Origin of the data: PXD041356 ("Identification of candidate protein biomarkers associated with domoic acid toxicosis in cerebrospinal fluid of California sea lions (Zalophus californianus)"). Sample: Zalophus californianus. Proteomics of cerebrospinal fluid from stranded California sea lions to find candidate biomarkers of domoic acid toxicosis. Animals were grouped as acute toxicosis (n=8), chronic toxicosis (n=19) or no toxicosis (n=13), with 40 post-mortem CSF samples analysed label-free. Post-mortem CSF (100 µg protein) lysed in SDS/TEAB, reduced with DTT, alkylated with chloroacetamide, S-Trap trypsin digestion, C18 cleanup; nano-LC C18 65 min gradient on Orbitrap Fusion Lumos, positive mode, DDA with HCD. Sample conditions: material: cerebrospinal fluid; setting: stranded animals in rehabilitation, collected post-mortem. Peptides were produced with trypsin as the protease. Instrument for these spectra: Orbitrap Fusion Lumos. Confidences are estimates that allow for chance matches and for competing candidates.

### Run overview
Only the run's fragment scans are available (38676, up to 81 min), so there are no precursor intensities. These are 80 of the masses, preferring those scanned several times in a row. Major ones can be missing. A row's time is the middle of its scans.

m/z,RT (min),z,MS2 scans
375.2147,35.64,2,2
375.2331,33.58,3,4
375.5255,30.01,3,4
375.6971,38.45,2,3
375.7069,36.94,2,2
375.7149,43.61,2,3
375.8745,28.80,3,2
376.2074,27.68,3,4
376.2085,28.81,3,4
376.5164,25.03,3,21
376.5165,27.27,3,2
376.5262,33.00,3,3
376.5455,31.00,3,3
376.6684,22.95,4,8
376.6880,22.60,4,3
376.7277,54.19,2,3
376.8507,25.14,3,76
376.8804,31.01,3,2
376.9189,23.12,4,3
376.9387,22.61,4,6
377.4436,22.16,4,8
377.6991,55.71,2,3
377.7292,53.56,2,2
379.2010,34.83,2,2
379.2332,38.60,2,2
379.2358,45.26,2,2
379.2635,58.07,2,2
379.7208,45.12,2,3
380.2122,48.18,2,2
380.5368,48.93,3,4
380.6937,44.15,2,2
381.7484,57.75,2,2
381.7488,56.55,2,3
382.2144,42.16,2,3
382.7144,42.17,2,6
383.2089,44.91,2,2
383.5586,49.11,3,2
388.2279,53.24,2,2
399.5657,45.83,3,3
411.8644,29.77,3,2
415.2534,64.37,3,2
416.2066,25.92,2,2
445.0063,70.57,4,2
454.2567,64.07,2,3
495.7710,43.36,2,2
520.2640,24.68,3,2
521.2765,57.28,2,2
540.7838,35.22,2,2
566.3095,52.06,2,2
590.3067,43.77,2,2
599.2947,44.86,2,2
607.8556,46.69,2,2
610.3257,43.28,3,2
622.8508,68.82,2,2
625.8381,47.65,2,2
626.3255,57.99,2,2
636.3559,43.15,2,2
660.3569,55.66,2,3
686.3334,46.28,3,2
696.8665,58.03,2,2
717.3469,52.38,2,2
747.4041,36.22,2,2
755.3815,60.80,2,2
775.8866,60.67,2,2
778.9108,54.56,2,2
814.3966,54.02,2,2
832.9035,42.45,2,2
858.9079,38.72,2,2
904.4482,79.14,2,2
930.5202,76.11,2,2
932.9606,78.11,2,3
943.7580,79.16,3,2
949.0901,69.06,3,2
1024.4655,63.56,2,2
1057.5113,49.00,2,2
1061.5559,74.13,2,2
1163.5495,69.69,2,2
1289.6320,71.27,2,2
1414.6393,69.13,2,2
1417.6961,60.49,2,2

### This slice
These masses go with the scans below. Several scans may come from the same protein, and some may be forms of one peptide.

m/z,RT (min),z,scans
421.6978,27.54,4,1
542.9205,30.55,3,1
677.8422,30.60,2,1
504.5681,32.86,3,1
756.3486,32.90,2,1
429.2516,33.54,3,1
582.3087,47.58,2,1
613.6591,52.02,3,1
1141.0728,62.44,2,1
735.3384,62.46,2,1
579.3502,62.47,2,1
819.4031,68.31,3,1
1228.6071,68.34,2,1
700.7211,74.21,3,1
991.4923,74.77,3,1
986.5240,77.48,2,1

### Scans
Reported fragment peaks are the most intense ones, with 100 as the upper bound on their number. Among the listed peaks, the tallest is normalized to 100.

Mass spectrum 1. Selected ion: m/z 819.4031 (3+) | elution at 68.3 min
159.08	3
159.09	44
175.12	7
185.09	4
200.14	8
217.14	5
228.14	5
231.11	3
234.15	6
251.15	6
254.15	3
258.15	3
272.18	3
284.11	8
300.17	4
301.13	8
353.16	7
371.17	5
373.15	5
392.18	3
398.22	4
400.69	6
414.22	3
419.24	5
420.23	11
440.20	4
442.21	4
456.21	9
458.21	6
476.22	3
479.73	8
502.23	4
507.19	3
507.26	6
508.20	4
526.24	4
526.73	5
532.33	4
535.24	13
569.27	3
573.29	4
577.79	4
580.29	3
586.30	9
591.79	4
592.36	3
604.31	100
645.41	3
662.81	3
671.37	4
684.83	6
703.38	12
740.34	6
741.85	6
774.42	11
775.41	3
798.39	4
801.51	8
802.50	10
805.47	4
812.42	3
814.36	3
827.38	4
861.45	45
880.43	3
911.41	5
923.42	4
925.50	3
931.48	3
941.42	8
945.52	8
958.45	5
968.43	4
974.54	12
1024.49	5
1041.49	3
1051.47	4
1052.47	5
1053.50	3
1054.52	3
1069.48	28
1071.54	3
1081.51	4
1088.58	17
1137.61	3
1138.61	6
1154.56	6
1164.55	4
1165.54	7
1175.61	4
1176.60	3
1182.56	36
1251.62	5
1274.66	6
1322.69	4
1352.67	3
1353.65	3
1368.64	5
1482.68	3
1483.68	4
Interpretation: TGPFAEHSNQLWNISAVPSWSK
Reliability: 90%
Explained peaks:
* 234.15 = y2+
* 420.23 = y3+
* 507.26 = y4+
* 604.31 = y5+
* 703.38 = y6+
* 774.42 = y7+
* 861.45 = y8+
* 974.54 = y9+
* 1088.58 = y10+
* 1274.66 = y11+
* 159.08 = b2+
* 740.34 = b7+
* 827.38 = b8+
* 941.42 = b9+
* 1069.48 = b10+
* 535.24 = b10++
* 1182.56 = b11+
* 591.79 = b11++
* 1368.64 = b12+
* 684.83 = b12++
* 1482.68 = b13+
* 741.85 = b13++
* 798.39 = b14++
* 586.30 = y5-H2O+
* 1051.47 = b10-H2O+
* 526.24 = b10-H2O++
* 526.73 = b10-NH3++
* 1164.55 = b11-H2O+
* 1165.54 = b11-NH3+
* 228.14 = a3+
* 1154.56 = a11+
* 185.09 = int PS
* 258.15 = int SAV
* 272.18 = int LW-CO
* 300.17 = int LW
* 301.13 = int WN
* 353.16 = int PSW-H2O
* 371.17 = int PSW
* 414.22 = int LWN
* 458.21 = int PSWS
* 159.09 = imm. W
* 1052.47 = b10-H2O+ M+1
* 1483.68 = b13+ M+1

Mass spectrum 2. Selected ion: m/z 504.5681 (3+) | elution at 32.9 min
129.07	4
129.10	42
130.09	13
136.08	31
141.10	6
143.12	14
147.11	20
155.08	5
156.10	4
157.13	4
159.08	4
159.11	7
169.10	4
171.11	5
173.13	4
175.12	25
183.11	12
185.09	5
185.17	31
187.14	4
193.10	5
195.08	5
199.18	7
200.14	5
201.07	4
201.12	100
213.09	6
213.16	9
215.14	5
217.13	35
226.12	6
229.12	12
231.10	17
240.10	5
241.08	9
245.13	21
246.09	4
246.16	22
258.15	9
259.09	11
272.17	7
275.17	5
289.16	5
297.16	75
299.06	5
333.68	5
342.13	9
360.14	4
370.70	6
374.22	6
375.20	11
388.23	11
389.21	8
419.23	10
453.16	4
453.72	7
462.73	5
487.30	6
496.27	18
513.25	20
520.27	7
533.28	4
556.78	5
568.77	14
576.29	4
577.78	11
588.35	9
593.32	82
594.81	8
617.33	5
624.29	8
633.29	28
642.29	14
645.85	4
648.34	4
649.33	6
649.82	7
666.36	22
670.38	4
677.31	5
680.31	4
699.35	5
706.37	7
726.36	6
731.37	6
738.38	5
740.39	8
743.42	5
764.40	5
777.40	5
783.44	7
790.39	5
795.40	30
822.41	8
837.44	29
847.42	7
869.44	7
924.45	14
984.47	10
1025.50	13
Interpretation: DLEETEEYKEAR
Reliability: 99%
Explained peaks:
* 175.12 = y1+
* 246.16 = y2+
* 375.20 = y3+
* 666.36 = y5+
* 333.68 = y5++
* 795.40 = y6+
* 924.45 = y7+
* 462.73 = y7++
* 1025.50 = y8+
* 513.25 = y8++
* 577.78 = y9++
* 642.29 = y10++
* 229.12 = b2+
* 649.33 = y5-NH3+
* 777.40 = y6-H2O+
* 453.72 = y7-H2O++
* 568.77 = y9-H2O++
* 633.29 = y10-H2O++
* 201.12 = a2+
* 342.13 = int EET-H2O
* 360.14 = int EET
* 136.08 = imm. Y

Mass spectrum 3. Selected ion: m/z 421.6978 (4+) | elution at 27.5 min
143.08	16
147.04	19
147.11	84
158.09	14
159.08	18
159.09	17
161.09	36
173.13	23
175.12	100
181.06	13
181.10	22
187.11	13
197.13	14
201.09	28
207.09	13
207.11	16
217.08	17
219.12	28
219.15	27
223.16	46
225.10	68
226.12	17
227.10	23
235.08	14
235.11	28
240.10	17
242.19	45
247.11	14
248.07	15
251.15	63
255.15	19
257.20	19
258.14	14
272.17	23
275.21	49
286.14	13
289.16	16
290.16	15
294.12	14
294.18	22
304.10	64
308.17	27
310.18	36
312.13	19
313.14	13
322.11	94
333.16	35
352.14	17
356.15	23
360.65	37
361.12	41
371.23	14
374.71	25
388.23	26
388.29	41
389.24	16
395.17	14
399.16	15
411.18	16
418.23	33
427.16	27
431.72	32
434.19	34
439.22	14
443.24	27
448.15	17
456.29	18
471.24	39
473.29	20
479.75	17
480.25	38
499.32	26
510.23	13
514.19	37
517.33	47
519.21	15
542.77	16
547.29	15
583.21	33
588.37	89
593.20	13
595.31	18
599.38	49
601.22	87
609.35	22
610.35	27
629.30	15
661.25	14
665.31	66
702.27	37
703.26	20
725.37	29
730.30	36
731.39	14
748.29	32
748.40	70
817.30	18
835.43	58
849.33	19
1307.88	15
Interpretation: TSSHSSDFSC(+57.02)AELKK
Reliability: 99%
Explained peaks:
* 147.11 = y1+
* 275.21 = y2+
* 388.29 = y3+
* 517.33 = y4+
* 588.37 = y5+
* 748.40 = y6+
* 374.71 = y6++
* 835.43 = y7+
* 207.09 = b4++
* 702.27 = b7+
* 849.33 = b8+
* 257.20 = y2-H2O+
* 499.32 = y4-H2O+
* 395.17 = b4-H2O+
* 161.09 = a2+
* 294.12 = int SSH-H2O
* 312.13 = int SSH
* 361.12 = int C(+57.02)AE
* 371.23 = int ELK
* 399.16 = int SSHS
* 427.16 = int HSSD
* 448.15 = int SC(+57.02)AE

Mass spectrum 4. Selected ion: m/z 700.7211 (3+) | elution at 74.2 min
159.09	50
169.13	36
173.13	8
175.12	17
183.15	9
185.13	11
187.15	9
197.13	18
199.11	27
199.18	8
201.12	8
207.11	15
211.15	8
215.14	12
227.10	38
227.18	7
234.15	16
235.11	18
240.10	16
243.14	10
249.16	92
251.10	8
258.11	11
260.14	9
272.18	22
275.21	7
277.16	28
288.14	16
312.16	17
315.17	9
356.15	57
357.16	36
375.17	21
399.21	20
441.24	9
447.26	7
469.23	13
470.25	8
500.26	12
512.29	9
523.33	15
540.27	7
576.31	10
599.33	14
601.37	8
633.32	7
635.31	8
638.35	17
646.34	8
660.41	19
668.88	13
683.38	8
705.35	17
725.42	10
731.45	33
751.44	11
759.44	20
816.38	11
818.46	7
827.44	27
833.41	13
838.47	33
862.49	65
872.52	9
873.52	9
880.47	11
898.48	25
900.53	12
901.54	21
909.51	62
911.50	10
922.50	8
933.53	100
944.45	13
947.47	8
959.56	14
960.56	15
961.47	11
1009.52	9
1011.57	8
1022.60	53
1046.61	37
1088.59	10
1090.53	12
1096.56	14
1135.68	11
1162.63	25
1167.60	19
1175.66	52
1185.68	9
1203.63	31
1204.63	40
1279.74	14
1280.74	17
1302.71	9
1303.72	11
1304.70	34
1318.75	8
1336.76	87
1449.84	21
Interpretation: LYSTWIGGSILASLDTFKK
Reliability: 99%
Explained peaks:
* 275.21 = y2+
* 523.33 = y4+
* 638.35 = y5+
* 751.44 = y6+
* 838.47 = y7+
* 909.51 = y8+
* 1022.60 = y9+
* 1135.68 = y10+
* 1279.74 = y12+
* 1336.76 = y13+
* 668.88 = y13++
* 1449.84 = y14+
* 725.42 = y14++
* 818.46 = y15++
* 277.16 = b2+
* 1318.75 = y13-H2O+
* 947.47 = b9-H2O+
* 249.16 = a2+
* 315.17 = int IGGS
* 357.16 = int STW-H2O
* 375.17 = int STW
* 159.09 = imm. W
* 1280.74 = y12+ M+1
Looks chimeric with: TPMGIVLDALEQQEENVSK (3+, m/z 701.02): b2+ 199.11, y2+ 234.15, y4+ 447.26, y5+ 576.31, b6+ 599.33, y6+ 705.35, b8+ 827.44, y7+ 833.41, b9+ 898.48, y8+ 961.47, b10+ 1011.57

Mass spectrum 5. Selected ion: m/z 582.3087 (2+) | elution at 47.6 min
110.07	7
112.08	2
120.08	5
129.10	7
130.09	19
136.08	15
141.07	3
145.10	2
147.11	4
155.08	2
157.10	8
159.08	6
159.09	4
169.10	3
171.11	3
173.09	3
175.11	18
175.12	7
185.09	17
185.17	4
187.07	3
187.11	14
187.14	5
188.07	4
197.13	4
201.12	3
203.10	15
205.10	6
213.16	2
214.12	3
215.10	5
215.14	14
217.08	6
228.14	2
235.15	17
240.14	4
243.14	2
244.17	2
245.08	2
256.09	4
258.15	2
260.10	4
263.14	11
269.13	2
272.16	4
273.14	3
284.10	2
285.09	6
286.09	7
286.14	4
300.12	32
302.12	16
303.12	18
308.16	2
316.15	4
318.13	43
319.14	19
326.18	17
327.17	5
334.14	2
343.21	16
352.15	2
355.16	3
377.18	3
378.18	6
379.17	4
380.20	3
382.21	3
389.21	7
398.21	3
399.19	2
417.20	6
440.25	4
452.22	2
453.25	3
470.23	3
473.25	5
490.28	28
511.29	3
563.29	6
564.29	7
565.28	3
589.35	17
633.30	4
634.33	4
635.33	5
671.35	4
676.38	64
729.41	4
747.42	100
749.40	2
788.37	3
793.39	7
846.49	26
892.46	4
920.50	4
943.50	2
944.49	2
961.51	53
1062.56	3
Interpretation: TTDVASVFPAR
Reliability: 99%
Explained peaks:
* 175.12 = y1+
* 343.21 = y3+
* 490.28 = y4+
* 589.35 = y5+
* 676.38 = y6+
* 747.42 = y7+
* 846.49 = y8+
* 961.51 = y9+
* 1062.56 = y10+
* 203.10 = b2+
* 318.13 = b3+
* 417.20 = b4+
* 326.18 = y3-NH3+
* 473.25 = y4-NH3+
* 729.41 = y7-H2O+
* 943.50 = y9-H2O+
* 944.49 = y9-NH3+
* 185.09 = b2-H2O+
* 300.12 = b3-H2O+
* 399.19 = b4-H2O+
* 470.23 = b5-H2O+
* 175.11 = a2+
* 389.21 = a4+
* 141.07 = int AS-H2O
* 159.08 = int AS
* 169.10 = int PA
* 171.11 = int VA
* 187.11 = int SV
* 215.10 = int DV
* 217.08 = int TD
* 240.14 = int VAS-H2O
* 258.15 = int VAS
* 286.14 = int DVA
* 316.15 = int TDV
* 120.08 = imm. F

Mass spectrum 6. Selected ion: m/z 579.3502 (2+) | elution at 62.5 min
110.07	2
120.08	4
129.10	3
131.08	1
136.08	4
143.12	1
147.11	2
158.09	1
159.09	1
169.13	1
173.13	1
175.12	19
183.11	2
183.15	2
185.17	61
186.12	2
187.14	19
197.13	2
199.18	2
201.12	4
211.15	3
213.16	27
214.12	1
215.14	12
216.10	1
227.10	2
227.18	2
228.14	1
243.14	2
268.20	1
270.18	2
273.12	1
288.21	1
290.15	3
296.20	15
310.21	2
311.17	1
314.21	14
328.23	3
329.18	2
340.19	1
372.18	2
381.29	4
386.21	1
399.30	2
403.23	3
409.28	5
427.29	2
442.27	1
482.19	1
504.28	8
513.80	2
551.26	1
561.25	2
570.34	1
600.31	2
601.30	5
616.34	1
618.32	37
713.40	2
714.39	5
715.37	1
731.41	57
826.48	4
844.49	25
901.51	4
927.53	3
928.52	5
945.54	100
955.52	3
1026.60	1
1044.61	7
Interpretation: LVTLLNTLDR
Reliability: 99%
Explained peaks:
* 175.12 = y1+
* 290.15 = y2+
* 403.23 = y3+
* 504.28 = y4+
* 618.32 = y5+
* 731.41 = y6+
* 844.49 = y7+
* 945.54 = y8+
* 1044.61 = y9+
* 213.16 = b2+
* 314.21 = b3+
* 427.29 = b4+
* 158.09 = y1-NH3+
* 273.12 = y2-NH3+
* 386.21 = y3-NH3+
* 600.31 = y5-H2O+
* 601.30 = y5-NH3+
* 713.40 = y6-H2O+
* 714.39 = y6-NH3+
* 826.48 = y7-H2O+
* 927.53 = y8-H2O+
* 928.52 = y8-NH3+
* 1026.60 = y9-H2O+
* 513.80 = y9-H2O++
* 296.20 = b3-H2O+
* 409.28 = b4-H2O+
* 185.17 = a2+
* 399.30 = a4+
* 570.34 = precursor-H2O++
* 173.13 = int VT-CO
* 183.11 = int VT-H2O
* 187.14 = int TL-CO
* 197.13 = int TL-H2O
* 199.18 = int LL-CO
* 201.12 = int VT
* 215.14 = int TL
* 216.10 = int NT
* 227.18 = int LL
* 228.14 = int LN
* 310.21 = int TLL-H2O
* 311.17 = int LNT-H2O
* 328.23 = int TLL
* 329.18 = int LNT
* 442.27 = int TLLN

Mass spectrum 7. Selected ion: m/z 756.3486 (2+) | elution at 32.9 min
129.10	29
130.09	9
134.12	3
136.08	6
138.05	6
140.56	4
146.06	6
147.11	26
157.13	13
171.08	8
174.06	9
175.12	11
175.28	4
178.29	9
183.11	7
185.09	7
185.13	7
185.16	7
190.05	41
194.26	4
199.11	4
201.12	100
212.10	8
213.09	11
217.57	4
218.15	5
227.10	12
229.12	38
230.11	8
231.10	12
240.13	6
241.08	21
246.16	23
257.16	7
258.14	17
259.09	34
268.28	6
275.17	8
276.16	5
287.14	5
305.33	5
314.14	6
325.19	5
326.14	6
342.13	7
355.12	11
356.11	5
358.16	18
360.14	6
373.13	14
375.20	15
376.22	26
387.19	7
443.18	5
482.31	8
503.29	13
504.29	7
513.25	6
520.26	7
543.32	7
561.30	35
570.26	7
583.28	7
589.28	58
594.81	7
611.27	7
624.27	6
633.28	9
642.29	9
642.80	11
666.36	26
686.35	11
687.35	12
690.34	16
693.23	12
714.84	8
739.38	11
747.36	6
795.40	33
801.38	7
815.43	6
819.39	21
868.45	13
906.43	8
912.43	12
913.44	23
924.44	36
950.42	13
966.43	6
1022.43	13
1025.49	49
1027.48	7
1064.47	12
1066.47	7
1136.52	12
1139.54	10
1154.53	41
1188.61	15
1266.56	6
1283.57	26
The same neutral mass as scan 2, in a different charge state and at about the same time. The peaks in common include that scan's y2+, y3+, y5+, y6+, y7+, y8+, y8++ and y10++.
Interpretation: DLEETEEYKEAR
Reliability: 99%
Explained peaks:
* 175.12 = y1+
* 246.16 = y2+
* 375.20 = y3+
* 503.29 = y4+
* 666.36 = y5+
* 795.40 = y6+
* 924.44 = y7+
* 1025.49 = y8+
* 513.25 = y8++
* 1154.53 = y9+
* 1283.57 = y10+
* 642.29 = y10++
* 229.12 = b2+
* 358.16 = b3+
* 906.43 = y7-H2O+
* 1136.52 = y9-H2O+
* 1266.56 = y10-NH3+
* 633.28 = y10-H2O++
* 201.12 = a2+
* 342.13 = int EET-H2O
* 360.14 = int EET
* 136.08 = imm. Y

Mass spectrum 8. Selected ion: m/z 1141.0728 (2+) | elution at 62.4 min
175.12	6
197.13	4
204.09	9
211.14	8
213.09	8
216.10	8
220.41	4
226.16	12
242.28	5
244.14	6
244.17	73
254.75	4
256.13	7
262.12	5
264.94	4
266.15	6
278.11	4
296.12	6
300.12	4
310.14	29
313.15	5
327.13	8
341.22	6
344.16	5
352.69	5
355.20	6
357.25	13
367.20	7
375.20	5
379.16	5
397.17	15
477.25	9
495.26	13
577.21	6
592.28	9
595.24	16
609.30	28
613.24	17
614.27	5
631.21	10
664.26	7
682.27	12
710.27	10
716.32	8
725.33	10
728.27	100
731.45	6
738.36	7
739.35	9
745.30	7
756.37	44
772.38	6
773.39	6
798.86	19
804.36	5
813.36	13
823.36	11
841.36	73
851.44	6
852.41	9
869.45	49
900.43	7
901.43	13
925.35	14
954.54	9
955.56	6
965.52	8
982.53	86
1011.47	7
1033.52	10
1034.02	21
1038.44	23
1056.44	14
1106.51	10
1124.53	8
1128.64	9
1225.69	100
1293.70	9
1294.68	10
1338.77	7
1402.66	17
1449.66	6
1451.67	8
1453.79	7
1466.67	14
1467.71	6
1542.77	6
Interpretation: QSPPDSSEDIPPATQNFIIPK
Reliability: 90%
Explained peaks:
* 244.17 = y2+
* 357.25 = y3+
* 1128.64 = y10+
* 1225.69 = y11+
* 1338.77 = y12+
* 1453.79 = y13+
* 1033.52 = y19++
* 216.10 = b2+
* 313.15 = b3+
* 1056.44 = b10+
* 226.16 = y2-H2O+
* 296.12 = b3-NH3+
* 595.24 = b6-NH3+
* 682.27 = b7-NH3+
* 925.35 = b9-H2O+
* 1038.44 = b10-H2O+
* 266.15 = int PPA
* 300.12 = int PDS
* 310.14 = int PPD
* 344.16 = int TQN
* 367.20 = int PPAT
* 375.20 = int NFI
* 397.17 = int SPPD
* 495.26 = int PPATQ
* 609.30 = int PPATQN
* 613.24 = int PPDSSE
* 1034.02 = y19++ M+1

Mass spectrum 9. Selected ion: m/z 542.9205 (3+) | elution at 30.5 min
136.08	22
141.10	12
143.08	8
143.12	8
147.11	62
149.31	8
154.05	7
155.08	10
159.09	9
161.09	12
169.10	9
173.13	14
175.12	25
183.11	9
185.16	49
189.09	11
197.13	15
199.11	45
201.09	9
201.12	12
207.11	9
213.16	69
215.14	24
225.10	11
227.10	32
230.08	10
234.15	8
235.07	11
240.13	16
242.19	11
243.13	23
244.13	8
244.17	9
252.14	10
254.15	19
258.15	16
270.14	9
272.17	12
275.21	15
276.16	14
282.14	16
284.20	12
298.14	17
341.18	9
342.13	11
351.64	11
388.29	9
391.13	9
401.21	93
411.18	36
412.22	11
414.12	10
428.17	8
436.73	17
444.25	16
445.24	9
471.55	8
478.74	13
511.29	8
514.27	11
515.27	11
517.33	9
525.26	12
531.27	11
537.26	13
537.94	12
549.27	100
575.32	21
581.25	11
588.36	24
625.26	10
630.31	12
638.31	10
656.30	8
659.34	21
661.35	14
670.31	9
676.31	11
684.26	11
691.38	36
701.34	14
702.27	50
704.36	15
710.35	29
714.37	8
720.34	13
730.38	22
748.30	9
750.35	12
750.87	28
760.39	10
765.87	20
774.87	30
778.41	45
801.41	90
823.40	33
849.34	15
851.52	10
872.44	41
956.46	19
Relative to scan 3, this peptide measures about 57.02 Da lighter. Recurring here: scan 3's b7+, b8+, y1+, y2+, y3+, y4+ and y5+. Shifted by that mass: scan 3's y6+ to 691.38, y7+ to 778.41.
Interpretation: TSSHSSDFSCAELKK
Reliability: 99%
Explained peaks:
* 147.11 = y1+
* 275.21 = y2+
* 388.29 = y3+
* 517.33 = y4+
* 588.36 = y5+
* 691.38 = y6+
* 778.41 = y7+
* 676.31 = y12++
* 189.09 = b2+
* 702.27 = b7+
* 351.64 = b7++
* 849.34 = b8+
* 760.39 = y7-H2O+
* 684.26 = b7-H2O+
* 161.09 = a2+

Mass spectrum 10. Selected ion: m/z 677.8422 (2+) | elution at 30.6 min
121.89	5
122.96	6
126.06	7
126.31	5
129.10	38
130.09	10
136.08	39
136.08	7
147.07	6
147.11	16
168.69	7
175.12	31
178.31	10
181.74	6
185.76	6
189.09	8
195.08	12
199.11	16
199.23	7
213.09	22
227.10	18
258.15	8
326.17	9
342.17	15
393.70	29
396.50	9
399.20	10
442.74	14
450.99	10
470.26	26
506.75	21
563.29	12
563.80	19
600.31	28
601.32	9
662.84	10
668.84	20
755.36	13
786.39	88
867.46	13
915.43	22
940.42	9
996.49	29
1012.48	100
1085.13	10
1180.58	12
Interpretation: none found

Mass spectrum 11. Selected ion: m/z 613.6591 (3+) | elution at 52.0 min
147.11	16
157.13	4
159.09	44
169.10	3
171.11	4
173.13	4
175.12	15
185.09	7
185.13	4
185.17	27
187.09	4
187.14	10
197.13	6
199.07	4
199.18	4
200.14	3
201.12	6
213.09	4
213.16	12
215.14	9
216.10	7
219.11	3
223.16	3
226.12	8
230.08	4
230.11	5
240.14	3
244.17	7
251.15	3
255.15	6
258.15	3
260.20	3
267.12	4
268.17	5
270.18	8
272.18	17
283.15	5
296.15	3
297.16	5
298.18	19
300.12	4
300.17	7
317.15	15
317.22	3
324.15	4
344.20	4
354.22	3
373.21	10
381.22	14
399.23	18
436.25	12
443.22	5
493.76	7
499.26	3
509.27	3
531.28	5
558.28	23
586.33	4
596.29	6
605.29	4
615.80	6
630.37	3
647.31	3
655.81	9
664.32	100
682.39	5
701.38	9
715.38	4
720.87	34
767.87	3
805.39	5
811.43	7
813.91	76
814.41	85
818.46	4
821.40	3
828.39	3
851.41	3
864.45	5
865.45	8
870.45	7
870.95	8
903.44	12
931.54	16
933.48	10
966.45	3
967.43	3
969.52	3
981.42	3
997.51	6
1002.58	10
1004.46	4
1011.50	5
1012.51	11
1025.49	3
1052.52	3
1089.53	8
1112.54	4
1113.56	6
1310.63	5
Interpretation: VLWLPDEDRANVQQR
Reliability: 99%
Explained peaks:
* 175.12 = y1+
* 436.25 = y7++
* 493.76 = y8++
* 558.28 = y9++
* 615.80 = y10++
* 664.32 = y11++
* 720.87 = y12++
* 813.91 = y13++
* 870.45 = y14++
* 213.16 = b2+
* 1310.63 = y11-NH3+
* 655.81 = y11-NH3++
* 805.39 = y13-NH3++
* 185.17 = a2+
* 159.09 = imm. W
* 814.41 = y13++ M+1
* 870.95 = y14++ M+1

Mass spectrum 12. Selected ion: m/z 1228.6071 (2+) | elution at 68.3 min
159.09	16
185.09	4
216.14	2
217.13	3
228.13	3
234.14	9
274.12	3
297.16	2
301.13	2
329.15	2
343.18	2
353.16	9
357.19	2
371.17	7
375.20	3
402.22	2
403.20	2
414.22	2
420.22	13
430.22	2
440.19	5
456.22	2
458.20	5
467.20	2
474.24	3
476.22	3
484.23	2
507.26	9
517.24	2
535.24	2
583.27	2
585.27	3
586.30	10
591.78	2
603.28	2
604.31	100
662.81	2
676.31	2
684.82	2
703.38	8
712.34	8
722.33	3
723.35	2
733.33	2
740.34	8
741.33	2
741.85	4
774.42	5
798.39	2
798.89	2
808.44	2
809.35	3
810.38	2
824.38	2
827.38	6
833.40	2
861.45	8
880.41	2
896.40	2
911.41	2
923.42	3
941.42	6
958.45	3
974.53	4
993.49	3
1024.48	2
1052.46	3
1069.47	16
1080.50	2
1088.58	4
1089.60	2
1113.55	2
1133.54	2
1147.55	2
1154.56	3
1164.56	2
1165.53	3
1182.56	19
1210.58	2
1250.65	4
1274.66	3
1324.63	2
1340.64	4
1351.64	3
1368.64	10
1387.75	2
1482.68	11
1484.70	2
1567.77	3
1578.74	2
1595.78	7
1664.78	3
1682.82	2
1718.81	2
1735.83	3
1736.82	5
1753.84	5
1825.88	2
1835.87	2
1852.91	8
Same neutral mass as scan 1, at another charge and at about the same time. The peaks in common include scan 1's y4+, y5+, y6+, y7+, y8+, y9+, y10+ and y11+.
Interpretation: TGPFAEHSNQLWNISAVPSWSK
Reliability: 99%
Explained peaks:
* 234.14 = y2+
* 420.22 = y3+
* 507.26 = y4+
* 604.31 = y5+
* 703.38 = y6+
* 774.42 = y7+
* 861.45 = y8+
* 974.53 = y9+
* 1088.58 = y10+
* 1274.66 = y11+
* 1387.75 = y12+
* 403.20 = b4+
* 474.24 = b5+
* 603.28 = b6+
* 740.34 = b7+
* 827.38 = b8+
* 941.42 = b9+
* 1069.47 = b10+
* 1182.56 = b11+
* 591.78 = b11++
* 1368.64 = b12+
* 684.82 = b12++
* 1482.68 = b13+
* 741.85 = b13++
* 1595.78 = b14+
* 798.39 = b14++
* 1682.82 = b15+
* 1753.84 = b16+
* 1852.91 = b17+
* 216.14 = y2-H2O+
* 402.22 = y3-H2O+
* 586.30 = y5-H2O+
* 456.22 = b5-H2O+
* 585.27 = b6-H2O+
* 722.33 = b7-H2O+
* 809.35 = b8-H2O+
* 923.42 = b9-H2O+
* 1052.46 = b10-NH3+
* 1164.56 = b11-H2O+
* 1165.53 = b11-NH3+
* 583.27 = b11-NH3++
* 676.31 = b12-NH3++
* 733.33 = b13-NH3++
* 1578.74 = b14-NH3+
* 1664.78 = b15-H2O+
* 833.40 = b15-NH3++
* 1735.83 = b16-H2O+
* 1736.82 = b16-NH3+
* 1835.87 = b17-NH3+
* 228.13 = a3+
* 375.20 = a4+
* 712.34 = a7+
* 1154.56 = a11+
* 1340.64 = a12+
* 1567.77 = a14+
* 185.09 = int PS
* 274.12 = int SW
* 301.13 = int WN
* 353.16 = int PSW-H2O
* 371.17 = int PSW
* 414.22 = int LWN
* 458.20 = int PSWS
* 467.20 = int HSNQ
* 159.09 = imm. W

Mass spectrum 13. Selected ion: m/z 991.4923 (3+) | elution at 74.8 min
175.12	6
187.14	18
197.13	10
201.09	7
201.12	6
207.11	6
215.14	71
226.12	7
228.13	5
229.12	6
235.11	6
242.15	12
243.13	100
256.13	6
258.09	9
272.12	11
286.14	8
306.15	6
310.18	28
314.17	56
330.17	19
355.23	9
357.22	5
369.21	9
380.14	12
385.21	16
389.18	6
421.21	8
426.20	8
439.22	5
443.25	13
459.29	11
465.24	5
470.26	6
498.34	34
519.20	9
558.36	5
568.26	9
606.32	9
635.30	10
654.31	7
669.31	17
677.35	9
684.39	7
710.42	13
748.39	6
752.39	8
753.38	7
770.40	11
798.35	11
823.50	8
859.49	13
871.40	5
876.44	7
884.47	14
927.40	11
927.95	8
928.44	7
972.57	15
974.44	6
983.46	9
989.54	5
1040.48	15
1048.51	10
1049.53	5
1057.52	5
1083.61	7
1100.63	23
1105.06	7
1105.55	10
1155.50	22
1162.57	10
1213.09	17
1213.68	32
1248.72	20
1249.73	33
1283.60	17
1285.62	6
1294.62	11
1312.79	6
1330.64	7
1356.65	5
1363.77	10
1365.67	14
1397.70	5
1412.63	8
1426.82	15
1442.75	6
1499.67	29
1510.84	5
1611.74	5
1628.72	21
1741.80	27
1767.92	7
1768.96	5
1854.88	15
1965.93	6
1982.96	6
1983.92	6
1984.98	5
Interpretation: LEAAYTDLLQLLESEKDLEETEEYK
Reliability: 99%
Explained peaks:
* 310.18 = y2+
* 439.22 = y3+
* 568.26 = y4+
* 669.31 = y5+
* 798.35 = y6+
* 927.40 = y7+
* 1040.48 = y8+
* 1155.50 = y9+
* 1283.60 = y10+
* 1412.63 = y11+
* 1499.67 = y12+
* 1628.72 = y13+
* 1741.80 = y14+
* 871.40 = y14++
* 1854.88 = y15+
* 927.95 = y15++
* 1982.96 = y16+
* 1048.51 = y17++
* 1105.06 = y18++
* 1162.57 = y19++
* 1213.09 = y20++
* 1294.62 = y21++
* 1365.67 = y23++
* 243.13 = b2+
* 314.17 = b3+
* 385.21 = b4+
* 421.21 = y3-H2O+
* 1965.93 = y16-NH3+
* 983.46 = y16-NH3++
* 1285.62 = y21-H2O++
* 1356.65 = y23-H2O++
* 215.14 = a2+
* 201.09 = int EA
* 201.12 = int DL-CO
* 207.11 = int AY-CO
* 229.12 = int DL
* 235.11 = int AY
* 242.15 = int LQ
* 272.12 = int EAA
* 306.15 = int AAY
* 330.17 = int TDL
* 355.23 = int LLQ
* 380.14 = int YTD
* 443.25 = int TDLL
* 470.26 = int DLLQ
* 1105.55 = y18++ M+1

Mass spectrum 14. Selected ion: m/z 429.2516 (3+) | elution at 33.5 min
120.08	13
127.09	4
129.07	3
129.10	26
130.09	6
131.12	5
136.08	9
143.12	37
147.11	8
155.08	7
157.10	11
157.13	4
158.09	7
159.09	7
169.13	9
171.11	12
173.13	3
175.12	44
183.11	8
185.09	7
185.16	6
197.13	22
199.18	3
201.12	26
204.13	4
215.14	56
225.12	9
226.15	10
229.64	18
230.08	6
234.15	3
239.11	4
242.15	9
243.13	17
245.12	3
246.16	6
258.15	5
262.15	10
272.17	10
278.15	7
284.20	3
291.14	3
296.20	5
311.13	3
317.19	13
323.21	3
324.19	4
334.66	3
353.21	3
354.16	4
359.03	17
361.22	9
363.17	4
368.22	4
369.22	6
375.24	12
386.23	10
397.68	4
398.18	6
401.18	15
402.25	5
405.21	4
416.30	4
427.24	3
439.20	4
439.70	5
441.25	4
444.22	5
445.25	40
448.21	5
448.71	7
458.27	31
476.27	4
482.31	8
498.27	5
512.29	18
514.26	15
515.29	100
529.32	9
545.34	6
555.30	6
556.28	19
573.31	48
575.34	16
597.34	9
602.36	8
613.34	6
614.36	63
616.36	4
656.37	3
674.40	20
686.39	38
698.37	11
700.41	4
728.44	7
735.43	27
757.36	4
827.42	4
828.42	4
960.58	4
Interpretation: DLPPKPGLVGHR
Reliability: 90%
Explained peaks:
* 175.12 = y1+
* 735.43 = y7+
* 368.22 = y7++
* 960.58 = y9+
* 529.32 = y10++
* 353.21 = y10+++
* 158.09 = y1-NH3+
* 405.21 = b4-H2O+
* 201.12 = a2+

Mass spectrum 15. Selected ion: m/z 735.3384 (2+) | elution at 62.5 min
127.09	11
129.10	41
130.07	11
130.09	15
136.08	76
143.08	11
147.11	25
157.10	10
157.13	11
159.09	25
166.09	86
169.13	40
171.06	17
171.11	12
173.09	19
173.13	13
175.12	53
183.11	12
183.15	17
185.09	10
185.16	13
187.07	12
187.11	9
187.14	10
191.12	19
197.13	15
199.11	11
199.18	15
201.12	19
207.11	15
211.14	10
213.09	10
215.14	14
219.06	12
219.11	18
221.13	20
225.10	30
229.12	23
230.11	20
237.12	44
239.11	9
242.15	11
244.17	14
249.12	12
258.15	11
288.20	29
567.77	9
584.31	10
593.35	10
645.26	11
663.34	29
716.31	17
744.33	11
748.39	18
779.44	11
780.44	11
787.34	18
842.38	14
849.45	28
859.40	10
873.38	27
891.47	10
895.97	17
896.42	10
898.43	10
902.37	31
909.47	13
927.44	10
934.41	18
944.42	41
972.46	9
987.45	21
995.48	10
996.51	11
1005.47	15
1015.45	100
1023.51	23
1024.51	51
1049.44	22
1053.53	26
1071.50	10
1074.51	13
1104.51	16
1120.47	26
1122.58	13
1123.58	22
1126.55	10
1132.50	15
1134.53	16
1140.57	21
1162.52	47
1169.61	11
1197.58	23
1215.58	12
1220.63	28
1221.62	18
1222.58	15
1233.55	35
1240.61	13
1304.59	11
Interpretation: IDYGTGHEAAFAAF
Reliability: 99%
Explained peaks:
* 166.09 = y1+
* 237.12 = y2+
* 229.12 = b2+
* 744.33 = b7+
* 944.42 = b9+
* 1015.45 = b10+
* 1162.52 = b11+
* 1233.55 = b12+
* 1304.59 = b13+
* 219.11 = y2-H2O+
* 201.12 = a2+
* 987.45 = a10+
* 1134.53 = a11+
* 136.08 = imm. Y

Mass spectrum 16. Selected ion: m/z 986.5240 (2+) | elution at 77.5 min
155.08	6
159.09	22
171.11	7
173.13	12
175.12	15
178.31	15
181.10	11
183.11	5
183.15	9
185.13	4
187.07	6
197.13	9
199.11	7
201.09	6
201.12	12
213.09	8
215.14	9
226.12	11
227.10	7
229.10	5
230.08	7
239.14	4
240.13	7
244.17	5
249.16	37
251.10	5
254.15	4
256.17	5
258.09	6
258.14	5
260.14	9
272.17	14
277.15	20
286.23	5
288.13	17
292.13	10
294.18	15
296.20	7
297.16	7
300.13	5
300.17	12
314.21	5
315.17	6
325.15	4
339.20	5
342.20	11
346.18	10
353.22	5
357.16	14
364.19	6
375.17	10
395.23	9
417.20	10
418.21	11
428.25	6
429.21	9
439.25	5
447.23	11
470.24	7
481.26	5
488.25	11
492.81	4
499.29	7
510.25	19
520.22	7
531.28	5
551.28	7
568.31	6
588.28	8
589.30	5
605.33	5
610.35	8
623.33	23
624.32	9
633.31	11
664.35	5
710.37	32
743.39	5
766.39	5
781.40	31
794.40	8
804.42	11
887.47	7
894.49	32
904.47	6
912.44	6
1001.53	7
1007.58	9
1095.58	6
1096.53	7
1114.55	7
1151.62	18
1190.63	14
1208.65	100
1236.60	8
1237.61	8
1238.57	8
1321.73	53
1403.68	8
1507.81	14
Relative to scan 4, the neutral mass is about 128.11 Da lighter. Recurring here: scan 4's b2+. Moved by the same mass: scan 4's y4+ to 395.23 (y3+ here), y5+ to 510.25 (y4+ here), y7+ to 710.37 (y6+ here), y8+ to 781.40 (y7+ here), y9+ to 894.49 (y8+ here).
Interpretation: LYSTWIGGSILASLDTFK
Reliability: 99%
Explained peaks:
* 294.18 = y2+
* 395.23 = y3+
* 510.25 = y4+
* 710.37 = y6+
* 781.40 = y7+
* 894.49 = y8+
* 1007.58 = y9+
* 1151.62 = y11+
* 1208.65 = y12+
* 1321.73 = y13+
* 1507.81 = y14+
* 277.15 = b2+
* 364.19 = b3+
* 605.33 = y5-H2O+
* 1190.63 = y12-H2O+
* 346.18 = b3-H2O+
* 447.23 = b4-H2O+
* 633.31 = b5-H2O+
* 249.16 = a2+
* 171.11 = int IG
* 173.13 = int SI-CO
* 183.11 = int SI-H2O
* 185.13 = int LA
* 201.12 = int SI
* 240.13 = int GSI-H2O
* 251.10 = int YS
* 258.14 = int GSI
* 260.14 = int TW-CO
* 272.17 = int WI-CO
* 288.13 = int TW
* 300.17 = int WI
* 315.17 = int IGGS
* 357.16 = int STW-H2O
* 375.17 = int STW
* 488.25 = int STWI
* 159.09 = imm. W

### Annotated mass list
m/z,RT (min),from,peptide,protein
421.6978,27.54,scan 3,TSSHSSDFSC(+57.02)AELKK,GDPD2
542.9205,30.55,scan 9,TSSHSSDFSCAELKK,GDPD2
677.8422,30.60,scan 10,no label,-
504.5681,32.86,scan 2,DLEETEEYKEAR,TBCA
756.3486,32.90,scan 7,DLEETEEYKEAR,TBCA
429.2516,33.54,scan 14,DLPPKPGLVGHR,GDPD2
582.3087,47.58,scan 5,TTDVASVFPAR,GDPD2
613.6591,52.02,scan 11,VLWLPDEDRANVQQR,GDPD2
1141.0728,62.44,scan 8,QSPPDSSEDIPPATQNFIIPK,PTPA
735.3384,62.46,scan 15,IDYGTGHEAAFAAF,PTPA
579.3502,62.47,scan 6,LVTLLNTLDR,PTPA
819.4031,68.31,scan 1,TGPFAEHSNQLWNISAVPSWSK,PTPA
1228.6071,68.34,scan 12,TGPFAEHSNQLWNISAVPSWSK,PTPA
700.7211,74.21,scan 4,LYSTWIGGSILASLDTFKK,ACTR1A
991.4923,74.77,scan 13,LEAAYTDLLQLLESEKDLEETEEYK,TBCA
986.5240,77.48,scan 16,LYSTWIGGSILASLDTFK,ACTR1A

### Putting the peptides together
- Scans 1, 6, 8, 12 and 15: 4 peptides of Serine/threonine-protein phosphatase 2A activator (PTPA, A0A6J2EPZ1). These scans cover residues 7-27, 77-86, 149-162 and 265-286 of its 323 residues.
- Scans 2, 7 and 13: 2 peptides of Tubulin-specific chaperone A (TBCA, A0A6J2E6M7). These scans cover residues 93-120 of its 130 residues.
- Scans 3, 5, 9, 11 and 14: 4 peptides of Glycerophosphoinositol inositolphosphodiesterase GDPD2 (GDPD2, A0A6J2E5P1). These scans cover residues 219-230, 278-303 and 387-401 of its 539 residues.
- Scans 4 and 16: 2 peptides of Alpha-centractin (ACTR1A, A0A6P9FH78). These scans cover residues 337-355 of its 376 residues.